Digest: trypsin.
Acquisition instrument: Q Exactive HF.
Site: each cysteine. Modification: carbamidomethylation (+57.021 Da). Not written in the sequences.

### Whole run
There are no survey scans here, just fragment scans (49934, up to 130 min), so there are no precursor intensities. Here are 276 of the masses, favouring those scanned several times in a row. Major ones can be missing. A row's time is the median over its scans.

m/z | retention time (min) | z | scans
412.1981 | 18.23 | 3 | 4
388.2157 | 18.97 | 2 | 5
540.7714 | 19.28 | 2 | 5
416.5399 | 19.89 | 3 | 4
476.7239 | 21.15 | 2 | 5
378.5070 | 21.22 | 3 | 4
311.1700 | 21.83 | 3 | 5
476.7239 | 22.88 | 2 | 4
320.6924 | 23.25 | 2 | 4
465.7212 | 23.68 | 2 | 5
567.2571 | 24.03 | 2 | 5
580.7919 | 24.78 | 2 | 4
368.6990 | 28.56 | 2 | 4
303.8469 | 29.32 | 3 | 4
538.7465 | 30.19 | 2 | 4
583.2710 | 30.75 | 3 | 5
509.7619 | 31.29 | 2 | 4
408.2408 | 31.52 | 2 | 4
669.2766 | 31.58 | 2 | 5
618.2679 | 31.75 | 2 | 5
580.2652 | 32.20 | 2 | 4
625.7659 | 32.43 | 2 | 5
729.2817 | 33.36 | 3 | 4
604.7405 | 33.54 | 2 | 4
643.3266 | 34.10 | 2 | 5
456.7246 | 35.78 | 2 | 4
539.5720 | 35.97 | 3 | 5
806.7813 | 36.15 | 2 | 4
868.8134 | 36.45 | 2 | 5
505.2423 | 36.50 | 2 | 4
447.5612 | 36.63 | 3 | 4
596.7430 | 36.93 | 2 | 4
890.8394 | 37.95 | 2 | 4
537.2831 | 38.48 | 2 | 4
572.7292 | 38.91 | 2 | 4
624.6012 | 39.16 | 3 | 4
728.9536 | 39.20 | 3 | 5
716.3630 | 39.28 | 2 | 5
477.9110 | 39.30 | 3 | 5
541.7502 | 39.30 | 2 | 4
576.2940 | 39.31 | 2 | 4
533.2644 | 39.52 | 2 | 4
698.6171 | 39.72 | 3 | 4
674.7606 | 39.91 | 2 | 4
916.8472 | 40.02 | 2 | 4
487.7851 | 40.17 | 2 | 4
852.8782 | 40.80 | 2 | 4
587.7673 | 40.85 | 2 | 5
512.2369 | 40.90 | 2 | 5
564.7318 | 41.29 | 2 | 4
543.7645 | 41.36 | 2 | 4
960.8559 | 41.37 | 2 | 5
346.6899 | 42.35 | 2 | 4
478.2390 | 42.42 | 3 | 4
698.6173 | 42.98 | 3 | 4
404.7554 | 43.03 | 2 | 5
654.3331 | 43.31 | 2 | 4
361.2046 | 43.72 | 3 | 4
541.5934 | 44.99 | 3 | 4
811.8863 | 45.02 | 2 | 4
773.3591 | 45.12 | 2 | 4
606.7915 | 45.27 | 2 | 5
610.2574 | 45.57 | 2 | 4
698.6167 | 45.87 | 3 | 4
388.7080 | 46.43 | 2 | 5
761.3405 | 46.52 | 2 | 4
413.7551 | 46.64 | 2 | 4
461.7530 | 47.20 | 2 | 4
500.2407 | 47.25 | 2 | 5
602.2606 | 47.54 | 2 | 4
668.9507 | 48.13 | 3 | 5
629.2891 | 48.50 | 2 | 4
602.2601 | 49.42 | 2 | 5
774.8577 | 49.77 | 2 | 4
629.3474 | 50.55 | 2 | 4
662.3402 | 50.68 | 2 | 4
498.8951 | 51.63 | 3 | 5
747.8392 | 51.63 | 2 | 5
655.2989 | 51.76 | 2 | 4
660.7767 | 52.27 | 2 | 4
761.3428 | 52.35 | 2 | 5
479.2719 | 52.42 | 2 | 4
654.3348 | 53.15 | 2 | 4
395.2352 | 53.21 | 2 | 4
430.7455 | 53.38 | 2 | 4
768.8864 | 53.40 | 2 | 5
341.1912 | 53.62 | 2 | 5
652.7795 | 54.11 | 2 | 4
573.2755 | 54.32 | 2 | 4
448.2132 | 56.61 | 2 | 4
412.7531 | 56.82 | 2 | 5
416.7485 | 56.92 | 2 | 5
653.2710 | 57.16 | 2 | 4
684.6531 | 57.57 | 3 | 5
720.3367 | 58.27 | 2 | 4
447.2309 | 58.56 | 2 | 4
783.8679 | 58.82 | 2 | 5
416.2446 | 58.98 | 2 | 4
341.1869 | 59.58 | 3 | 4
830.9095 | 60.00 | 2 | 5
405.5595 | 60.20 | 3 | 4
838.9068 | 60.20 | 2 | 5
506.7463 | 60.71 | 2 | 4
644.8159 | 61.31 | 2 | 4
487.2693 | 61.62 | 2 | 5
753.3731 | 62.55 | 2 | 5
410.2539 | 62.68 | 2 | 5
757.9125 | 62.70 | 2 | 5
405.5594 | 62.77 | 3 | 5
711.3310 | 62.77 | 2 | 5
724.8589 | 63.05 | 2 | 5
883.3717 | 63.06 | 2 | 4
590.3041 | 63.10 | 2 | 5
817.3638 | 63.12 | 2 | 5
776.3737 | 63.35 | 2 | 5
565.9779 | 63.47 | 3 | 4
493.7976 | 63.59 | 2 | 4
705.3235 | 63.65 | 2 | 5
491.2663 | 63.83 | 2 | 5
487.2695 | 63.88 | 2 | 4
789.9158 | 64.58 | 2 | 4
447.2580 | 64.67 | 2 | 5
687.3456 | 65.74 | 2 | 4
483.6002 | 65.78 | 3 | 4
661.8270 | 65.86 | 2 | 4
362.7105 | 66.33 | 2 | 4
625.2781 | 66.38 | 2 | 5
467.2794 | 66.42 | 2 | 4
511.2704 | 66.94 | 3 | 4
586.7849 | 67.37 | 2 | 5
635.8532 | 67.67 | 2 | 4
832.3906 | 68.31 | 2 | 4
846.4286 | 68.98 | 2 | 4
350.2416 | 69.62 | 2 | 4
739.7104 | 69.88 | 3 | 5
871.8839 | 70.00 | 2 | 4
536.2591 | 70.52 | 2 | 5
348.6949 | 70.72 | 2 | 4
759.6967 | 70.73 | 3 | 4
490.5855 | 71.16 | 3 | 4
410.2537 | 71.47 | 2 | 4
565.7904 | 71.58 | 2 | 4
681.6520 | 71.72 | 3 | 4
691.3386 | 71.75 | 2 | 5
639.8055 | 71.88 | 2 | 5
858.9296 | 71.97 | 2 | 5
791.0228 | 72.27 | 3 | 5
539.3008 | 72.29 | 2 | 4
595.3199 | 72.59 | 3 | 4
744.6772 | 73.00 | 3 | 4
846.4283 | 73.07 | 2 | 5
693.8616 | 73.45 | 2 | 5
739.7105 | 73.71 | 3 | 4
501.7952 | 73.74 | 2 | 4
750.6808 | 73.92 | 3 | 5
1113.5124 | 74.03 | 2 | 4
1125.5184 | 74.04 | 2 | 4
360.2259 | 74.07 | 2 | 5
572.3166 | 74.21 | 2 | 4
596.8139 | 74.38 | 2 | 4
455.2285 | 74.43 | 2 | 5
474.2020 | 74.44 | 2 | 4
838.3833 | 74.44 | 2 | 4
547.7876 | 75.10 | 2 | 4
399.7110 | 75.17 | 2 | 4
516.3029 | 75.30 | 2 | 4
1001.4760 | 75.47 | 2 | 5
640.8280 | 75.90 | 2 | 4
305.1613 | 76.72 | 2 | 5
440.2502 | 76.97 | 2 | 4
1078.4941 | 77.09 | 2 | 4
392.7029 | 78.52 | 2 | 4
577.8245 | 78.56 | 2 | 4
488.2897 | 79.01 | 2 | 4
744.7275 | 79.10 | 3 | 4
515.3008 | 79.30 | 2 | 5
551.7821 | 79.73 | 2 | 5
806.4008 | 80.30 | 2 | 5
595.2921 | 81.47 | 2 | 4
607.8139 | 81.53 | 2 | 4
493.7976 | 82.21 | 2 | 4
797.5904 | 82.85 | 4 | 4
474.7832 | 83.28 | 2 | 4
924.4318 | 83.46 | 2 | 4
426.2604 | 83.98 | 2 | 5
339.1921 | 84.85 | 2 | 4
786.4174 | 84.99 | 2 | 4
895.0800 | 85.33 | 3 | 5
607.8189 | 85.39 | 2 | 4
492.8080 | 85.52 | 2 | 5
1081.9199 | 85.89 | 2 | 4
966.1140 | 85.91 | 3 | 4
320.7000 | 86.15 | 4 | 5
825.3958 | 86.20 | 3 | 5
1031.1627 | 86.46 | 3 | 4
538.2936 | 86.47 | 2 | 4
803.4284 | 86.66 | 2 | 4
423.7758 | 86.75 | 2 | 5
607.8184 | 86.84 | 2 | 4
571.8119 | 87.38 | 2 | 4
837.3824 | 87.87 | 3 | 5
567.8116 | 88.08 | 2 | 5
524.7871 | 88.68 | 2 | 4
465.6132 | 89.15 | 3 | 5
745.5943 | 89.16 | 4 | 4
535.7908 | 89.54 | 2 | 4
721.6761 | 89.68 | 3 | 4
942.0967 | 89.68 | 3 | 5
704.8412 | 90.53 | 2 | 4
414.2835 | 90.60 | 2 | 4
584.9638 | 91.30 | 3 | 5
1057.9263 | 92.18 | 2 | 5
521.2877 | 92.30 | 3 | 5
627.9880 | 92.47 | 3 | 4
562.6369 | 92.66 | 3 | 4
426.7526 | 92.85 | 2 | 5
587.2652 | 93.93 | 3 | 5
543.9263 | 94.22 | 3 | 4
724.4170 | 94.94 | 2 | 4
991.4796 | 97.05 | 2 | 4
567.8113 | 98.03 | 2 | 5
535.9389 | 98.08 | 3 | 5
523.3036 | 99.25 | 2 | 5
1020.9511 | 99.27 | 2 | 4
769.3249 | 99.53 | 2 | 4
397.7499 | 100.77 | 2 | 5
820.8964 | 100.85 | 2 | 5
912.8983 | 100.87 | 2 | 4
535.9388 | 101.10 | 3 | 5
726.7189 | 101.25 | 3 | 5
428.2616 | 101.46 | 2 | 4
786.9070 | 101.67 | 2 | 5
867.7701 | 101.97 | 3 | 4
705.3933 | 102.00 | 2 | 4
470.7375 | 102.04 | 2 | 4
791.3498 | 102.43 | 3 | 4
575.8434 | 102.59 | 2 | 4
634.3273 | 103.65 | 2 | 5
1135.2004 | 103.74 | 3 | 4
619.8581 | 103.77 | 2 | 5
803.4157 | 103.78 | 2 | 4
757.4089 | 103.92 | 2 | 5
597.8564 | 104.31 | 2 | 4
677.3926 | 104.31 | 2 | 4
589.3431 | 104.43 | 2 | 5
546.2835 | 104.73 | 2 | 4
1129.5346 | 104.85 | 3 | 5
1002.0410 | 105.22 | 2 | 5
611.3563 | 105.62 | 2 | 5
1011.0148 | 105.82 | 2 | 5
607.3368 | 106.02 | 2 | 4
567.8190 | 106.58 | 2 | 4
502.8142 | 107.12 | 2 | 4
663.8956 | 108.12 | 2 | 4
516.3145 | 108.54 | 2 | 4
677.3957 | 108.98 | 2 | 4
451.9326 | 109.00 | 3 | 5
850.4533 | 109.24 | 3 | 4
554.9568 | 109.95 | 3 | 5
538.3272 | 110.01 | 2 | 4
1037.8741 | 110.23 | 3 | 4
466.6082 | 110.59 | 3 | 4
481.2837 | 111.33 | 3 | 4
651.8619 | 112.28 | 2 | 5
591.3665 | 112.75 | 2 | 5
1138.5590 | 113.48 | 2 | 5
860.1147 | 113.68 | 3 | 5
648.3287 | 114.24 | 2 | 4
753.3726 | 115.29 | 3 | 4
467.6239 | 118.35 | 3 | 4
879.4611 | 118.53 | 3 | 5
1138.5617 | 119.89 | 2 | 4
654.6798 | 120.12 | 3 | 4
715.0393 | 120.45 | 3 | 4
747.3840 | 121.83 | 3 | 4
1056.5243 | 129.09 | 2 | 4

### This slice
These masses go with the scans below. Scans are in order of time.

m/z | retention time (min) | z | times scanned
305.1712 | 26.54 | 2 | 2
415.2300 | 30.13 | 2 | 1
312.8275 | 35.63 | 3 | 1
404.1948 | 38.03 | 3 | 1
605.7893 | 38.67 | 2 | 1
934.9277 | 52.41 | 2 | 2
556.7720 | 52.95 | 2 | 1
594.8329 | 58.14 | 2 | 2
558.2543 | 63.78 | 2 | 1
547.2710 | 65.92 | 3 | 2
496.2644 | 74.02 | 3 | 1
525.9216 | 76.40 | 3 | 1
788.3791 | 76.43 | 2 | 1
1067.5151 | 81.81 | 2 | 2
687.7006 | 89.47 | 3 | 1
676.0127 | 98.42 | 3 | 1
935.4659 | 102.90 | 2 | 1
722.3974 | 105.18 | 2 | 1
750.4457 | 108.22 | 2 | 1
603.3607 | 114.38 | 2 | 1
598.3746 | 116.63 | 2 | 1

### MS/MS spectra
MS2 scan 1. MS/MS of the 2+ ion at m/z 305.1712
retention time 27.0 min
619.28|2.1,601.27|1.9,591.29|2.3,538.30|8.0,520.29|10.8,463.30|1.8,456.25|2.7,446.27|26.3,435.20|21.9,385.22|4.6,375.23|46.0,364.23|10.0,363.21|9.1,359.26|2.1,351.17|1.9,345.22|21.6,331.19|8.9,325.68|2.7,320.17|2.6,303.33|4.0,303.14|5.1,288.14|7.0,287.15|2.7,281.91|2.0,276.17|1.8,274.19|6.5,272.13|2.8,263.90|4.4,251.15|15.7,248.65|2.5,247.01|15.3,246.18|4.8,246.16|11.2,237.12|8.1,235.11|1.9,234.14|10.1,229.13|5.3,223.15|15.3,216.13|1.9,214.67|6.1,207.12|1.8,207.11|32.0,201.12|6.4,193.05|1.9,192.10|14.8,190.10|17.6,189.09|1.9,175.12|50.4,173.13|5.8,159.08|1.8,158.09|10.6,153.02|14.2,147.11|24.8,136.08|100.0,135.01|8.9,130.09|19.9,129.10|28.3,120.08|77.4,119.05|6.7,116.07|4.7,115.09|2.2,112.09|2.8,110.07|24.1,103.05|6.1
Fragment assignments: no ion series assigned
Top hit: unidentified

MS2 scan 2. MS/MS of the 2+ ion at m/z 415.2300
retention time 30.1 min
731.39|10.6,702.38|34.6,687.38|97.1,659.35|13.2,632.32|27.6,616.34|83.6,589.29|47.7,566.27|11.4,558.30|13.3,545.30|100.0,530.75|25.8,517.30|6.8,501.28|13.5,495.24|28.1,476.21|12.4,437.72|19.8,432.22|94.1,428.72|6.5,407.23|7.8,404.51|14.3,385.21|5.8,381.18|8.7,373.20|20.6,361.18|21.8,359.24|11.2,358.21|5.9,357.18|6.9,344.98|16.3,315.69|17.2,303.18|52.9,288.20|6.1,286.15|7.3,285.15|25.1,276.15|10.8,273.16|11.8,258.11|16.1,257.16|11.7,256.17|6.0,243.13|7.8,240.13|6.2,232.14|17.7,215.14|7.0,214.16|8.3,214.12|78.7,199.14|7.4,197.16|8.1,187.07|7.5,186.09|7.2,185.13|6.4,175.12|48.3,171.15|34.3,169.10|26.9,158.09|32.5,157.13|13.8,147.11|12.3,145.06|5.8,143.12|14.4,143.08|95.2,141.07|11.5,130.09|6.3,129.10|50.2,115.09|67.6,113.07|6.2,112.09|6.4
Fragment assignments: {"112.09": "imm. R-NH3", "115.09": "a2", "143.08": "b2", "157.13": "internal-AI-CO", "158.09": "y1-NH3", "175.12": "y1", "185.13": "internal-AI", "214.12": "b3", "215.14": "internal-IE-CO", "232.14": "y2", "243.13": "internal-IE", "256.17": "internal-AAI", "257.16": "a4", "258.11": "internal-EAG", "273.16": "y5(2+)", "285.15": "b4", "286.15": "y3-NH3", "303.18": "y3", "432.22": "y4", "545.30": "y5", "616.34": "y6", "687.38": "y7"}
Top hit: AAAAIEAGR
Confidence: 99%
Probable co-eluting peptide: VVDAAVEK [z=2] - y1 147.11, b2 199.14, y2 276.15, b4 385.21, y5 517.30, y6 632.32, y7 731.39

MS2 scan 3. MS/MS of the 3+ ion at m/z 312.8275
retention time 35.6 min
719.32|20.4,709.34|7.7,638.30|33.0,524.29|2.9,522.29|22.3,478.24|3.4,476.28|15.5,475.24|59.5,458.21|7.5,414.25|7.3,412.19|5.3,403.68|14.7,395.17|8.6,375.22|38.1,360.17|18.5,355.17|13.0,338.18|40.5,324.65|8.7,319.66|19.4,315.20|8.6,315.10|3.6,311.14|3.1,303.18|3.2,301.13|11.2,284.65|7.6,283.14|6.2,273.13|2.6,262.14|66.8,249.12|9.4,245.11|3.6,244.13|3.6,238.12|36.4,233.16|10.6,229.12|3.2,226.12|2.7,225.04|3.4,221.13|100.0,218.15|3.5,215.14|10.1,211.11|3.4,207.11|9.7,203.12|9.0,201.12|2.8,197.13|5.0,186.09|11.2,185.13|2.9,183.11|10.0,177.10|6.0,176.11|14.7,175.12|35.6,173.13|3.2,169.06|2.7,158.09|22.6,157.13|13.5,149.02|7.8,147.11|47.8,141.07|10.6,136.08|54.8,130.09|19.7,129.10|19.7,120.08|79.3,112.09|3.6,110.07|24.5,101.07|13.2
Fragment assignments: {"110.07": "imm. H", "112.09": "imm. R-NH3", "136.08": "imm. Y", "158.09": "y1-NH3", "175.12": "y1", "211.11": "b2-NH3", "238.12": "y3(2+)", "311.14": "y4-NH3(2+)", "319.66": "y4(2+)", "338.18": "y2", "355.17": "y5(2+)", "403.68": "y6-NH3(2+)", "412.19": "y6(2+)", "458.21": "y3-NH3", "475.24": "y3", "638.30": "y4", "709.34": "y5"}
Top hit: LNAYHYR
Confidence: 99%

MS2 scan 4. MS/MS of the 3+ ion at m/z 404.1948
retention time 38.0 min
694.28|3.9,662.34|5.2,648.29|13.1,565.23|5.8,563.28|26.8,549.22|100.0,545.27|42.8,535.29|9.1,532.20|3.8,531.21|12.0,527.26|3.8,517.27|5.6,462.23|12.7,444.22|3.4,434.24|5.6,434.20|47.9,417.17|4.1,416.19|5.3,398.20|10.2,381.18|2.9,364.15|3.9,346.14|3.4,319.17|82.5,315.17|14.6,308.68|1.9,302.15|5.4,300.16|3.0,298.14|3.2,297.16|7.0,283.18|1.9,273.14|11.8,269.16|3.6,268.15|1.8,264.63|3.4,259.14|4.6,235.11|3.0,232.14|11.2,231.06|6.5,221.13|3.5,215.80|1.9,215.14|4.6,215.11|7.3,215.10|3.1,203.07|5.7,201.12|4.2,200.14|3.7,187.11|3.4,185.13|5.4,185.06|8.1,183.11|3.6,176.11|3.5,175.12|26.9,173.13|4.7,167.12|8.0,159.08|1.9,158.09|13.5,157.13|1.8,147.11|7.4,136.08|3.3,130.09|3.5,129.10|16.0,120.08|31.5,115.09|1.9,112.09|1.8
Fragment assignments: {"112.09": "imm. R-NH3", "120.08": "imm. F", "158.09": "y1-NH3", "173.13": "internal-TV-CO", "175.12": "y1", "183.11": "b2-NH3", "185.06": "internal-DS-H2O", "187.11": "internal-VD-CO", "200.14": "b2", "201.12": "internal-TV", "203.07": "internal-DS", "215.10": "internal-VD", "215.11": "y2-NH3", "231.06": "internal-DD", "232.14": "y2", "273.14": "b5-H2O(2+)", "297.16": "b3-H2O", "298.14": "b3-NH3", "302.15": "y3-NH3", "315.17": "b3", "319.17": "y3", "346.14": "internal-N[+0.9840]FT-H2O", "364.15": "internal-N[+0.9840]FT", "416.19": "y4-H2O", "417.17": "y4-NH3", "434.20": "y4", "434.24": "a4", "444.22": "b4-H2O", "462.23": "b4", "531.21": "y5-H2O", "532.20": "y5-NH3", "535.29": "a5", "545.27": "b5-H2O", "549.22": "y5", "563.28": "b5", "648.29": "y6"}
Top hit: KAN[+0.9840]FTVDDSGR
Confidence: 98%

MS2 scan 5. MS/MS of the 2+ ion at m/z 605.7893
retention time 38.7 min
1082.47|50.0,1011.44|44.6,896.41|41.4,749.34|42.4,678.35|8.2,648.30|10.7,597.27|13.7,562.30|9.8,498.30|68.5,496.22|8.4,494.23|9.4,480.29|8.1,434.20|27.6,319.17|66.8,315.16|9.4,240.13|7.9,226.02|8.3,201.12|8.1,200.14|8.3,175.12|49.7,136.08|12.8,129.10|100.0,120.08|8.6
Same neutral mass as scan 4, at another charge. Recurring here: that scan's b2, b3, y1, y3, y4 and y6.
Fragment assignments: {"120.08": "imm. F", "175.12": "y1", "200.14": "b2", "201.12": "internal-TV", "315.16": "b3", "319.17": "y3", "434.20": "y4", "597.27": "precursor-NH3(2+)", "648.30": "y6", "749.34": "y7", "896.41": "y8", "1011.44": "y9", "1082.47": "y10"}
Top hit: KAN[+0.9840]FTVDDSGR
Confidence: 99%

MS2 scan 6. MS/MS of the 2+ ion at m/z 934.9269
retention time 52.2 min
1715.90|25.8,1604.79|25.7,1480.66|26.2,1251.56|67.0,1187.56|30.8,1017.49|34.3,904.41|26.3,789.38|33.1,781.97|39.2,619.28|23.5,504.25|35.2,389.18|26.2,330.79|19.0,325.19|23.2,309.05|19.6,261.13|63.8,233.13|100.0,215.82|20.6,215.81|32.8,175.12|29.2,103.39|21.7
Fragment assignments: {"175.12": "y1", "233.13": "a2", "261.13": "b2", "325.19": "b3-CH4SO", "389.18": "b3", "504.25": "y5", "619.28": "y6", "789.38": "y8", "904.41": "y9", "1017.49": "y10", "1187.56": "y12-CH4SO", "1251.56": "y12", "1480.66": "y14"}
Top hit: M[+15.9949]IQTQSM[+15.9949]LDVADNSGAR
Confidence: 99%

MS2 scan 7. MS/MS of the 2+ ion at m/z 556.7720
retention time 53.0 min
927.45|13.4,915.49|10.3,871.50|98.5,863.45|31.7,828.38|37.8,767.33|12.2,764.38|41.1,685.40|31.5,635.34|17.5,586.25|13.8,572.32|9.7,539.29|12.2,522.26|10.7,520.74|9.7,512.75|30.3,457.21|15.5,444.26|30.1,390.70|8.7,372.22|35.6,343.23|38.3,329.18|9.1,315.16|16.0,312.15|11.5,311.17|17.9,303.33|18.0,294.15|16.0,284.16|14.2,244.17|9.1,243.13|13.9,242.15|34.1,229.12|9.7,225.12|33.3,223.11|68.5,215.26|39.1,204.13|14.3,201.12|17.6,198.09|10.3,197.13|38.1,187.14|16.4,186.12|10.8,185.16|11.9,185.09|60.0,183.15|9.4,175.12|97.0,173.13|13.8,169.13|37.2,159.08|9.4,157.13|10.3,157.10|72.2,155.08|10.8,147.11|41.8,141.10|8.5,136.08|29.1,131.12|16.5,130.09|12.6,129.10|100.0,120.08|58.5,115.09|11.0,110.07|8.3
Fragment assignments: {"129.10": "y1-H2O", "130.09": "y1-NH3", "136.08": "imm. Y", "147.11": "y1", "157.10": "a2", "185.09": "b2", "284.16": "b3", "294.15": "y2", "457.21": "y3", "512.75": "y8(2+)", "522.26": "y4-CH4SO", "586.25": "y4", "635.34": "y5-CH4SO", "764.38": "y6-CH4SO", "828.38": "y6", "863.45": "y7-CH4SO", "927.45": "y7"}
Top hit: SPVEIEYM[+15.9949]K as its M+1 isotope
Confidence: 99%

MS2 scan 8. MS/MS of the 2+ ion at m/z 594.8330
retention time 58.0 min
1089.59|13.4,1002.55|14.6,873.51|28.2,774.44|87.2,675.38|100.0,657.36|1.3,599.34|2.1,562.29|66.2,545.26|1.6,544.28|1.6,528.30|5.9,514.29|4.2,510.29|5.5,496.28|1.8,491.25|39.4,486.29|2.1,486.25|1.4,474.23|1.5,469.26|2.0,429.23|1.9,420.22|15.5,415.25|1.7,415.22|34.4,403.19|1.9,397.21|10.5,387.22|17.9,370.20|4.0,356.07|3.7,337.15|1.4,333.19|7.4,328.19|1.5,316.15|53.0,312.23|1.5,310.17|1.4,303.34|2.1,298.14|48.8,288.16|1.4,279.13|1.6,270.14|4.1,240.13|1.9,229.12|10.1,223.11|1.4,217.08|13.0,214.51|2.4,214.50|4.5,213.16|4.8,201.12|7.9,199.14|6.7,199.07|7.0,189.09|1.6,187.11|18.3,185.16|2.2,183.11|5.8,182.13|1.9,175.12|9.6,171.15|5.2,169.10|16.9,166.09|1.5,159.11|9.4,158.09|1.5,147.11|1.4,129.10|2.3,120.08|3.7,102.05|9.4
Fragment assignments: {"102.05": "imm. E", "158.09": "y1-NH3", "159.11": "a2", "169.10": "b2-H2O", "171.15": "internal-VV-CO", "175.12": "y1", "185.16": "internal-VL-CO", "187.11": "b2", "189.09": "internal-SE-CO", "199.07": "internal-SE-H2O", "199.14": "internal-VV", "201.12": "internal-EV-CO", "213.16": "internal-VL", "217.08": "internal-SE", "229.12": "internal-EV", "288.16": "a3", "298.14": "b3-H2O", "310.17": "internal-EVV-H2O", "312.23": "internal-VVL", "316.15": "b3", "328.19": "internal-EVV", "333.19": "y3", "387.22": "a4", "397.21": "b4-H2O", "403.19": "y4-NH3", "415.22": "b4", "420.22": "y4", "474.23": "y5-NH3", "486.29": "a5", "491.25": "y5", "496.28": "b5-H2O", "514.29": "b5", "544.28": "y6-H2O", "545.26": "y6-NH3", "562.29": "y6", "657.36": "y7-H2O", "675.38": "y7", "774.44": "y8", "873.51": "y9", "1002.55": "y10", "1089.59": "y11"}
Top hit: VSEVVLAASGTR
Confidence: 99%

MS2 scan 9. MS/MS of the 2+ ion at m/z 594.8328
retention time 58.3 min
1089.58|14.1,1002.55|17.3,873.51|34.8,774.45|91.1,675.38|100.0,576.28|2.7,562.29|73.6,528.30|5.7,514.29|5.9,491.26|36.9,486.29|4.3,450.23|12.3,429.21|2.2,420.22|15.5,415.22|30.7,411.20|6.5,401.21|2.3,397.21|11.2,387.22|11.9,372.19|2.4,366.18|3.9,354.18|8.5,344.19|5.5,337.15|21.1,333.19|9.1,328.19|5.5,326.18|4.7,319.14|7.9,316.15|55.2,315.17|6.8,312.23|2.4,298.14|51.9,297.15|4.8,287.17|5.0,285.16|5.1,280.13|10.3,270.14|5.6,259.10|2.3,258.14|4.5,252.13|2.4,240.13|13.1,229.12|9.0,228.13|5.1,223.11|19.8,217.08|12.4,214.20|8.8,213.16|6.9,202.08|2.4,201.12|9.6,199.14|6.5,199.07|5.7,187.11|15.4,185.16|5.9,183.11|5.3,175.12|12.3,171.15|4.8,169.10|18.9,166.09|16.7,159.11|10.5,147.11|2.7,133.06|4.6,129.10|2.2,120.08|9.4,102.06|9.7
Same precursor as scan 8 and at about the same time. The peaks in common include that scan's y4, y5, y6, y7, y8, y9, y10 and y11.
Fragment assignments: {"102.06": "imm. E", "159.11": "a2", "169.10": "b2-H2O", "171.15": "internal-VV-CO", "175.12": "y1", "185.16": "internal-VL-CO", "187.11": "b2", "199.07": "internal-SE-H2O", "199.14": "internal-VV", "201.12": "internal-EV-CO", "213.16": "internal-VL", "217.08": "internal-SE", "229.12": "internal-EV", "298.14": "b3-H2O", "312.23": "internal-VVL", "316.15": "b3", "328.19": "internal-EVV", "333.19": "y3", "387.22": "a4", "397.21": "b4-H2O", "415.22": "b4", "420.22": "y4", "486.29": "a5", "491.26": "y5", "514.29": "b5", "562.29": "y6", "675.38": "y7", "774.45": "y8", "873.51": "y9", "1002.55": "y10", "1089.58": "y11"}
Top hit: VSEVVLAASGTR
Confidence: 99%

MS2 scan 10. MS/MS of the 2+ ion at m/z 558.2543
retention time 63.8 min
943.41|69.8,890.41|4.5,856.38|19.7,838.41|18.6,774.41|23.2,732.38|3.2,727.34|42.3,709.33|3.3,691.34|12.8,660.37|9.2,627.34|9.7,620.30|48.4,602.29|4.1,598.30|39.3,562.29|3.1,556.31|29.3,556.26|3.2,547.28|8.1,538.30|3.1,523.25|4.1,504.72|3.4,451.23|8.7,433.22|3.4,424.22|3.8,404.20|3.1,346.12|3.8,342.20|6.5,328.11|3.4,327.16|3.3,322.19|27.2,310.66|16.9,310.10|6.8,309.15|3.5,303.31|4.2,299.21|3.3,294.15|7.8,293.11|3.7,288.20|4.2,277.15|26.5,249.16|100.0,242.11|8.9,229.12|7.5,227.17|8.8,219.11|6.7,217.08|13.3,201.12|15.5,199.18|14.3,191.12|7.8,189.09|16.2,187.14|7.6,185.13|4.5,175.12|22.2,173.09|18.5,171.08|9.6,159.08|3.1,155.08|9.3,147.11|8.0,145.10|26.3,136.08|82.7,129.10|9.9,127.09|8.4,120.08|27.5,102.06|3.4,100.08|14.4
Fragment assignments: {"102.06": "imm. E", "120.08": "imm. F", "145.10": "a2", "155.08": "b2-H2O", "173.09": "b2", "175.12": "y1", "242.11": "b3-H2O", "322.19": "y2", "328.11": "internal-SEE-H2O", "346.12": "internal-SEE", "433.22": "y3-H2O", "451.23": "y3", "598.30": "y4", "709.33": "y5-H2O", "727.34": "y5", "856.38": "y6", "943.41": "y7"}
Top hit: ATSEEFEFR
Confidence: 99%

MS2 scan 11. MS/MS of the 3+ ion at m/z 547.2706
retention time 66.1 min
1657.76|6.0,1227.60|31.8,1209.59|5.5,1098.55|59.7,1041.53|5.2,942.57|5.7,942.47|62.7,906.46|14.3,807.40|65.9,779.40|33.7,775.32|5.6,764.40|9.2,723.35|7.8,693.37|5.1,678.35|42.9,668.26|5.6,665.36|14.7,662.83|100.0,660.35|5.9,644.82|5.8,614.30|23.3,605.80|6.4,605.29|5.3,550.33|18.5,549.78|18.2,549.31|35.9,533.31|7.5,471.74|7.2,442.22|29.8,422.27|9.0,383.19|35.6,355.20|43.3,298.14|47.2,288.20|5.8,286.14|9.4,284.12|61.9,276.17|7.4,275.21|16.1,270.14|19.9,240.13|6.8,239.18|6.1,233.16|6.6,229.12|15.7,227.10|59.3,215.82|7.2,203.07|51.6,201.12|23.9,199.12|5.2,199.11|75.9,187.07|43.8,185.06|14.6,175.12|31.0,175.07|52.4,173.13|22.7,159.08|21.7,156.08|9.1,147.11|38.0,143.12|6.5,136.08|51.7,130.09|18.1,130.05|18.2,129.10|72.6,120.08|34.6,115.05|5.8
Fragment assignments: {"120.08": "imm. F", "129.10": "y1-H2O", "130.09": "y1-NH3", "136.08": "imm. Y", "147.11": "y1", "159.08": "internal-EG-CO", "173.13": "internal-SL-CO", "175.07": "a2", "185.06": "b2-H2O", "187.07": "internal-EG", "199.11": "internal-PE-CO", "201.12": "internal-SL", "203.07": "b2", "227.10": "internal-PE", "275.21": "y2", "276.17": "internal-FK", "284.12": "internal-PEG", "286.14": "internal-EGV", "298.14": "b3-H2O", "383.19": "internal-PEGV", "422.27": "y3", "442.22": "y11(3+)", "471.74": "y7(2+)", "533.31": "y4-NH3", "549.78": "y9(2+)", "550.33": "y4", "605.29": "y10-H2O(2+)", "605.80": "y10-H2O(2+) 13C", "614.30": "y10(2+)", "662.83": "y11(2+)", "665.36": "y5", "779.40": "y6", "942.47": "y7", "1041.53": "y8", "1098.55": "y9", "1209.59": "y10-H2O", "1227.60": "y10"}
Top hit: DSLPEGVYNDQFKK
Confidence: 99%

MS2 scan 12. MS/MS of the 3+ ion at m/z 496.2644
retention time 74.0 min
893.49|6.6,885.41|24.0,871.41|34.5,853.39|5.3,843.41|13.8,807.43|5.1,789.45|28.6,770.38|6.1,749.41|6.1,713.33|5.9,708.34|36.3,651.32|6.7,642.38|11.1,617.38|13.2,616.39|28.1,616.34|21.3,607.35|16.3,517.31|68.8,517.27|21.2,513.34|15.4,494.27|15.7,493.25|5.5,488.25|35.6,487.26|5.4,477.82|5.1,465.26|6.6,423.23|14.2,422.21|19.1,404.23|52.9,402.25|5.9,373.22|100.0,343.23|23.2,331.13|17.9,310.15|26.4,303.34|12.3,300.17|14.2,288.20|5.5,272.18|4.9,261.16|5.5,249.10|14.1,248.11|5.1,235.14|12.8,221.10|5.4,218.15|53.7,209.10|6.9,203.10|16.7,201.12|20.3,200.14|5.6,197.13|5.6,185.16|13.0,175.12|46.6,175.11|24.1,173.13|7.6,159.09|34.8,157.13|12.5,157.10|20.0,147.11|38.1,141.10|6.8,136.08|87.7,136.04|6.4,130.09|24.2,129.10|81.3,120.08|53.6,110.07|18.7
Fragment assignments: {"110.07": "imm. H", "129.10": "a2", "130.09": "y1-NH3", "136.08": "imm. Y", "147.11": "y1", "157.10": "b2", "159.09": "imm. W", "200.14": "y2-H2O", "201.12": "y2-NH3", "209.10": "internal-HA", "218.15": "y2", "272.18": "internal-LW-CO", "300.17": "internal-LW", "310.15": "internal-HAT", "404.23": "y3", "465.26": "a5", "493.25": "b5", "517.31": "y4", "651.32": "b7", "708.34": "b8", "843.41": "a9", "853.39": "b9-H2O", "871.41": "b9", "893.49": "y8"}
Top hit: GVQHATGGYVLWAK
Confidence: 99%

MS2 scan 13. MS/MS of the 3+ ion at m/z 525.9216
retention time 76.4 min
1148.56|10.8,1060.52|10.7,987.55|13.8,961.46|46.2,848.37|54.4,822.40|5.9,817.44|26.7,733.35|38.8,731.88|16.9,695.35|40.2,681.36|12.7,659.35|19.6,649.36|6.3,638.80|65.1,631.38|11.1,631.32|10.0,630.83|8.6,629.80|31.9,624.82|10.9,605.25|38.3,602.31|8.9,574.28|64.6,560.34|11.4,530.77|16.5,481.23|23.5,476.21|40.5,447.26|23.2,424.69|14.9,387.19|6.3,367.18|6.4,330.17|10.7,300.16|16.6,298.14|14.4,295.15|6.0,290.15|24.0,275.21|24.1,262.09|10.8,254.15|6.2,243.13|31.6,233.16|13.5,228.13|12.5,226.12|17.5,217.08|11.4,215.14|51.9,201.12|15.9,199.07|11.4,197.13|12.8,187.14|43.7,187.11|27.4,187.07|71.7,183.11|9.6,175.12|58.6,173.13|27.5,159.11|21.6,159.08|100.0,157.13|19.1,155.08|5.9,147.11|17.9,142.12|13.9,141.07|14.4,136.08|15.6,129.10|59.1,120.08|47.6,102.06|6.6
Fragment assignments: {"102.06": "imm. E", "159.08": "a2", "159.11": "internal-SV-CO", "175.12": "y1", "187.07": "b2", "187.11": "internal-SV", "199.07": "internal-ES-H2O", "215.14": "internal-LE-CO", "217.08": "internal-ES", "243.13": "internal-LE", "290.15": "y2", "300.16": "b3", "330.17": "internal-LES", "367.18": "y6(2+)", "424.69": "y7(2+)", "476.21": "y4", "481.23": "y8(2+)", "530.77": "y9(2+)", "574.28": "y10(2+)", "605.25": "y5", "629.80": "y11-H2O(2+)", "638.80": "y11(2+)", "695.35": "y12(2+)", "733.35": "y6", "848.37": "y7", "961.46": "y8", "1060.52": "y9"}
Top hit: DALESVLDKEGEDR
Confidence: 99%

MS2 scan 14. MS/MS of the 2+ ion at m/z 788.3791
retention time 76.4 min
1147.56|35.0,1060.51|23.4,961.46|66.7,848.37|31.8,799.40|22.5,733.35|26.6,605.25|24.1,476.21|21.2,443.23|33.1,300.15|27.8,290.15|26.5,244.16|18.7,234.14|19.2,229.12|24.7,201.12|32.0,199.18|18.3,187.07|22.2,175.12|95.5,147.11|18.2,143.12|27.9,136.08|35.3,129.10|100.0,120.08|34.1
The same neutral mass as scan 13, in a different charge state and at about the same time. Recurring here: that scan's b3, y1, y2, y4, y5, y6, y7 and y8.
Fragment assignments: {"175.12": "y1", "187.07": "b2", "201.12": "internal-LD-CO", "229.12": "internal-LD", "290.15": "y2", "300.15": "b3", "476.21": "y4", "605.25": "y5", "733.35": "y6", "848.37": "y7", "961.46": "y8", "1147.56": "y10"}
Top hit: DALESVLDKEGEDR
Confidence: 99%

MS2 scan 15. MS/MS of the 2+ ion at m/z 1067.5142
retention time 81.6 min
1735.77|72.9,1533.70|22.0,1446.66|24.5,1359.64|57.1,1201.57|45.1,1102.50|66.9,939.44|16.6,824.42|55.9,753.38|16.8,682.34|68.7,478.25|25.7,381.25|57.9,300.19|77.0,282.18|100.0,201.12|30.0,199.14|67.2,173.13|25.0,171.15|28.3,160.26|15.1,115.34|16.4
Fragment assignments: {"171.15": "a2", "173.13": "internal-VT-CO", "199.14": "b2", "201.12": "internal-VT", "282.18": "b3-H2O", "300.19": "b3", "381.25": "b4-H2O", "478.25": "y4", "682.34": "y6", "753.38": "y7", "824.42": "y8", "939.44": "y9", "1102.50": "y10", "1201.57": "y11", "1359.64": "y13", "1446.66": "y14", "1533.70": "y15", "1735.77": "y17"}
Top hit: VVTVSDSSGTVYDAAGFTTEK
Confidence: 99%

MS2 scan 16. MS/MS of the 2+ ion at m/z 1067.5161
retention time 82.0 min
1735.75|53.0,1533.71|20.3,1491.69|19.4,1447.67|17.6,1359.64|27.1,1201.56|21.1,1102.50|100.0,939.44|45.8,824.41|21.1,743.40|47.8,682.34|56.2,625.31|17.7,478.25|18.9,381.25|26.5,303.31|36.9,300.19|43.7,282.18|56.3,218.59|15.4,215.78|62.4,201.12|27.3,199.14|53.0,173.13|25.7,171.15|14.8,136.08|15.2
The same precursor as scan 15 and at about the same time. The peaks in common include that scan's y6, y8, y9, y10, y11, y13, y15 and y17.
Fragment assignments: {"136.08": "imm. Y", "171.15": "a2", "173.13": "internal-VT-CO", "199.14": "b2", "201.12": "internal-VT", "282.18": "b3-H2O", "300.19": "b3", "381.25": "b4-H2O", "478.25": "y4", "625.31": "y5", "682.34": "y6", "824.41": "y8", "939.44": "y9", "1102.50": "y10", "1201.56": "y11", "1359.64": "y13", "1491.69": "b16-H2O", "1533.71": "y15", "1735.75": "y17"}
Top hit: VVTVSDSSGTVYDAAGFTTEK
Confidence: 99%

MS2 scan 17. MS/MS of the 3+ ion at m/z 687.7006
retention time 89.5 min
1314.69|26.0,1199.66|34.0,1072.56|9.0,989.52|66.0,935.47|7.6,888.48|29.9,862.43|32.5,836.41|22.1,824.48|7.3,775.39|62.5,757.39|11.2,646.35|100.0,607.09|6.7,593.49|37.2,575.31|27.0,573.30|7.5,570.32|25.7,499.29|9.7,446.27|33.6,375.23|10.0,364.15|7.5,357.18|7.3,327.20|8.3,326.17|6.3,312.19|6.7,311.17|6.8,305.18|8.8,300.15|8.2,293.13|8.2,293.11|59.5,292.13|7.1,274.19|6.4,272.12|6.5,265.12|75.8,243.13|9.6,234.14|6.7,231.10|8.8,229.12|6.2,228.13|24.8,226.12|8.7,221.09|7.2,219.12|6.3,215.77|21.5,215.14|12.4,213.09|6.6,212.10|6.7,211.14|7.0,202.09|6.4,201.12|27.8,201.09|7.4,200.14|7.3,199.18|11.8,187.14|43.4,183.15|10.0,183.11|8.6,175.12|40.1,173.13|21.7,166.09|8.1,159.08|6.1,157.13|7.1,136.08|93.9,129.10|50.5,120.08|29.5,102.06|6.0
Fragment assignments: no ion series assigned
Top hit: unknown

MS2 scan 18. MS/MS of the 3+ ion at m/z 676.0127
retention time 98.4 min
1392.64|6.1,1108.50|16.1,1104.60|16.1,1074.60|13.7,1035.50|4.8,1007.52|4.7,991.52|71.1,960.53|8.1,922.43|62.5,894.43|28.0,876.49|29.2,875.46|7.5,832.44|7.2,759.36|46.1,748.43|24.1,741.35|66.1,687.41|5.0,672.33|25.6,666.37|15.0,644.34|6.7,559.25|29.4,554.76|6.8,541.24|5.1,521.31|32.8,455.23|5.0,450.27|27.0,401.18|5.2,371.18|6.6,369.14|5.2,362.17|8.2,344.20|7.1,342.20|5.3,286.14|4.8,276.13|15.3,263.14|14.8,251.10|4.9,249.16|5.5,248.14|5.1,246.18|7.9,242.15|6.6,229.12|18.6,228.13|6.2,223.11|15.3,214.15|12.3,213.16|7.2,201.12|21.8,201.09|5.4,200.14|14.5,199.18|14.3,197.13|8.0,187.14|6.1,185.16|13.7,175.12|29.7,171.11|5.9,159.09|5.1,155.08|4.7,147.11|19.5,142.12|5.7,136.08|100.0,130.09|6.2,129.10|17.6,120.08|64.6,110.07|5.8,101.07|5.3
Fragment assignments: {"120.08": "imm. F", "129.10": "y1-H2O", "130.09": "y1-NH3", "136.08": "imm. Y", "147.11": "y1", "197.13": "y3(2+)", "200.14": "internal-NI-CO", "201.12": "internal-IS", "223.11": "internal-SY-CO", "228.13": "internal-NI", "229.12": "internal-ID", "242.15": "internal-IAG", "246.18": "y2", "251.10": "internal-SY", "276.13": "internal-AGF", "286.14": "internal-IDG", "371.18": "b7-H2O(2+)", "401.18": "b3", "450.27": "y4", "521.31": "y5", "541.24": "b5-H2O", "559.25": "b5", "644.34": "a6", "672.33": "b6", "741.35": "b7-H2O", "748.43": "y7", "759.36": "b7", "876.49": "y9", "894.43": "a8", "922.43": "b8", "991.52": "y10", "1007.52": "a9", "1035.50": "b9", "1104.60": "y11", "1392.64": "b13"}
Top hit: REDGTISYIDGANIAGFVK
Confidence: 99%

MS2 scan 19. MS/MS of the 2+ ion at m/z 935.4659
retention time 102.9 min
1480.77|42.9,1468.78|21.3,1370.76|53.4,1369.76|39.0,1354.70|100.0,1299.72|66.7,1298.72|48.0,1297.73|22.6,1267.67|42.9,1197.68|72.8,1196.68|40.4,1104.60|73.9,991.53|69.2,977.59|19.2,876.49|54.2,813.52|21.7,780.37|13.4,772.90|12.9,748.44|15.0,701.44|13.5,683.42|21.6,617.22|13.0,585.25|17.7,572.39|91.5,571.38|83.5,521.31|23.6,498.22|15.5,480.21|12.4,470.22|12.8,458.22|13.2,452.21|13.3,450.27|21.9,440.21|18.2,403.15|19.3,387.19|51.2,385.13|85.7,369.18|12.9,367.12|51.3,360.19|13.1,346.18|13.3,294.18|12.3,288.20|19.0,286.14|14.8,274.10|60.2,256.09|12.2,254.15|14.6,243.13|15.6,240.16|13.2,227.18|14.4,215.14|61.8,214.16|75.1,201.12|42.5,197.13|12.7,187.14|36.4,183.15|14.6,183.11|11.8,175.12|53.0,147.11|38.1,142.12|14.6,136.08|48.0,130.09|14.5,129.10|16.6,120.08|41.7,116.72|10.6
Compared with scan 18, the neutral mass is about 156.10 Da lighter. Shared peaks include that scan's y1, y4, y5, y7, y9, y10 and y11. Moved by the same mass: that scan's b5 to 403.15 (b4 here).
Fragment assignments: {"120.08": "imm. F", "129.10": "y1-H2O", "130.09": "y1-NH3", "136.08": "imm. Y", "147.11": "y1", "274.10": "a3", "286.14": "internal-IDG", "385.13": "b4-H2O", "387.19": "internal-DGTI", "403.15": "b4", "450.27": "y4", "498.22": "b5-H2O", "521.31": "y5", "585.25": "b6-H2O", "748.44": "y7", "876.49": "y9", "991.53": "y10", "1104.60": "y11", "1267.67": "y12", "1354.70": "y13"}
Top hit: EDGTISYIDGANIAGFVK
Confidence: 99%

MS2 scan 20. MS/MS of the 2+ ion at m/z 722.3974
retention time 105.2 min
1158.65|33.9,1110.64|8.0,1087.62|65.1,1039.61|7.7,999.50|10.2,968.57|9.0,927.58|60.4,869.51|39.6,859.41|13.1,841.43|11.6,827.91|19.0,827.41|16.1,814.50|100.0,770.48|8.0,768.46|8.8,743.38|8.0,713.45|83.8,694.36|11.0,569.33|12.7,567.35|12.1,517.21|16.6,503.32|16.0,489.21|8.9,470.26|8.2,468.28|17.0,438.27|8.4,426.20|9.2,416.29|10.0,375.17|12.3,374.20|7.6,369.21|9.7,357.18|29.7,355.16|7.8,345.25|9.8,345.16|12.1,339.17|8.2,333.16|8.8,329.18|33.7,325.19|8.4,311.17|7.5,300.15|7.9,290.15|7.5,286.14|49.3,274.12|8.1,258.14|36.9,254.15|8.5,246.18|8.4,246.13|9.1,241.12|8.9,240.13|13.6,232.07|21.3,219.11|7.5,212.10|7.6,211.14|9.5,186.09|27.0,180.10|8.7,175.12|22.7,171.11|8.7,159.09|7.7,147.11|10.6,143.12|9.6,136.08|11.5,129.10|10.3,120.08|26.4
Fragment assignments: {"129.10": "y1-H2O", "143.12": "internal-GL-CO", "147.11": "y1", "171.11": "internal-GL", "211.14": "internal-PL", "232.07": "internal-AC", "246.13": "internal-CI-CO", "246.18": "y2", "258.14": "a3", "274.12": "internal-CI", "286.14": "b3", "329.18": "a4", "339.17": "b4-H2O", "345.16": "internal-LAC", "345.25": "y3", "357.18": "b4", "369.21": "internal-PLSA", "375.17": "internal-CIT", "416.29": "y4", "468.28": "internal-PLSAV", "489.21": "a5", "503.32": "y5", "517.21": "b5", "567.35": "internal-PLSAVV", "713.45": "y7", "814.50": "y8", "927.58": "y9", "1087.62": "y10", "1158.65": "y11"}
Top hit: N[+0.9840]GLACITPLSAVVK
Confidence: 98%

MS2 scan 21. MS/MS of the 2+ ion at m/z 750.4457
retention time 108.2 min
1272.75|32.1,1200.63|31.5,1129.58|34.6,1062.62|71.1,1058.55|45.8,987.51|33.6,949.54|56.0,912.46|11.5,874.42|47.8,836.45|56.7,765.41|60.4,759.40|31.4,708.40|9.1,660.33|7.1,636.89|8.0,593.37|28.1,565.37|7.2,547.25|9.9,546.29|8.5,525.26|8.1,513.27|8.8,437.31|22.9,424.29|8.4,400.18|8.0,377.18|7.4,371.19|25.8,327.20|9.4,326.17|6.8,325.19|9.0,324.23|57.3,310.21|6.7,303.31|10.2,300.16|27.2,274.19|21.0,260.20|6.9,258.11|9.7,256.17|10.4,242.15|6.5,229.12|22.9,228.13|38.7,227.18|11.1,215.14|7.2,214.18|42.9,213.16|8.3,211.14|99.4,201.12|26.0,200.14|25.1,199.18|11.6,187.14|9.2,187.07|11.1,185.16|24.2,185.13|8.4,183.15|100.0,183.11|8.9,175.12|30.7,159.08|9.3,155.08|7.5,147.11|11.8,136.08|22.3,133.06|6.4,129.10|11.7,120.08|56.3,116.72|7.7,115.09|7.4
Fragment assignments: {"129.10": "y1-H2O", "136.08": "imm. Y", "147.11": "y1", "200.14": "a3", "228.13": "b3", "242.15": "internal-LAG", "260.20": "y2", "310.21": "internal-VPI", "324.23": "internal-PII", "325.19": "b4", "437.31": "internal-PIIL", "565.37": "internal-PIILAG", "593.37": "y5", "636.89": "y12(2+)", "708.40": "y6", "765.41": "y7", "836.45": "y8", "949.54": "y9", "1062.62": "y10", "1272.75": "y12"}
Top hit: GAVPIILAGN[+0.9840]GYLLK
Confidence: 99%

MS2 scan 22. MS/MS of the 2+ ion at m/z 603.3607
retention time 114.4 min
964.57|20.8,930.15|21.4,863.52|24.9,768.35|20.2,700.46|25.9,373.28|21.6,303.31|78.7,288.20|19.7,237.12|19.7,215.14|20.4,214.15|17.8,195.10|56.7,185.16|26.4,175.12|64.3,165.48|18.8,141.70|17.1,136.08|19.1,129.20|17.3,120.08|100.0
Fragment assignments: no ion series assigned
Top hit: no reliable match

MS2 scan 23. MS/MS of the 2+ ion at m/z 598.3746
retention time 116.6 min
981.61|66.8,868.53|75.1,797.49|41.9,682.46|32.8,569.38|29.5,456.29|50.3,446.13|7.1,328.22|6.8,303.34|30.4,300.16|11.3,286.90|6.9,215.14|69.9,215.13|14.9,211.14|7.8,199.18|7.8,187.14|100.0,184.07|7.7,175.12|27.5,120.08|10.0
Fragment assignments: {"175.12": "y1", "187.14": "a2", "211.14": "internal-LP", "215.14": "b2", "300.16": "internal-LAD", "328.22": "b3", "456.29": "y4", "569.38": "y5", "682.46": "y6", "797.49": "y7", "868.53": "y8", "981.61": "y9"}
Top hit: TLLADLLPLAR
Confidence: 99%

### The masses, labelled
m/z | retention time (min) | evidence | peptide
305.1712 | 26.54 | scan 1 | unassigned
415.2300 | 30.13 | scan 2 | AAAAIEAGR
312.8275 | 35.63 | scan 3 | LNAYHYR
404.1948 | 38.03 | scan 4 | KAN[+0.9840]FTVDDSGR
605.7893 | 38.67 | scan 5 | KAN[+0.9840]FTVDDSGR
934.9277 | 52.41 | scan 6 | M[+15.9949]IQTQSM[+15.9949]LDVADNSGAR
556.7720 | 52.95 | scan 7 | SPVEIEYM[+15.9949]K as its M+1 isotope
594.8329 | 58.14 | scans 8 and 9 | VSEVVLAASGTR
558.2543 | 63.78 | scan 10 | ATSEEFEFR
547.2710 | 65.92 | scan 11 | DSLPEGVYNDQFKK
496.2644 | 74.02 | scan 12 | GVQHATGGYVLWAK
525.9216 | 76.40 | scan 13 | DALESVLDKEGEDR
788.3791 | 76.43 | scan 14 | DALESVLDKEGEDR
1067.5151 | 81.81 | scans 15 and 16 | VVTVSDSSGTVYDAAGFTTEK
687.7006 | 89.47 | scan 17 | unassigned
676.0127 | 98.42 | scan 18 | REDGTISYIDGANIAGFVK
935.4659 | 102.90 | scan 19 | EDGTISYIDGANIAGFVK
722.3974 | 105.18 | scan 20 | N[+0.9840]GLACITPLSAVVK
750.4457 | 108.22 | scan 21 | GAVPIILAGN[+0.9840]GYLLK
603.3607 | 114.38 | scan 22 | unassigned
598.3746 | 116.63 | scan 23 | TLLADLLPLAR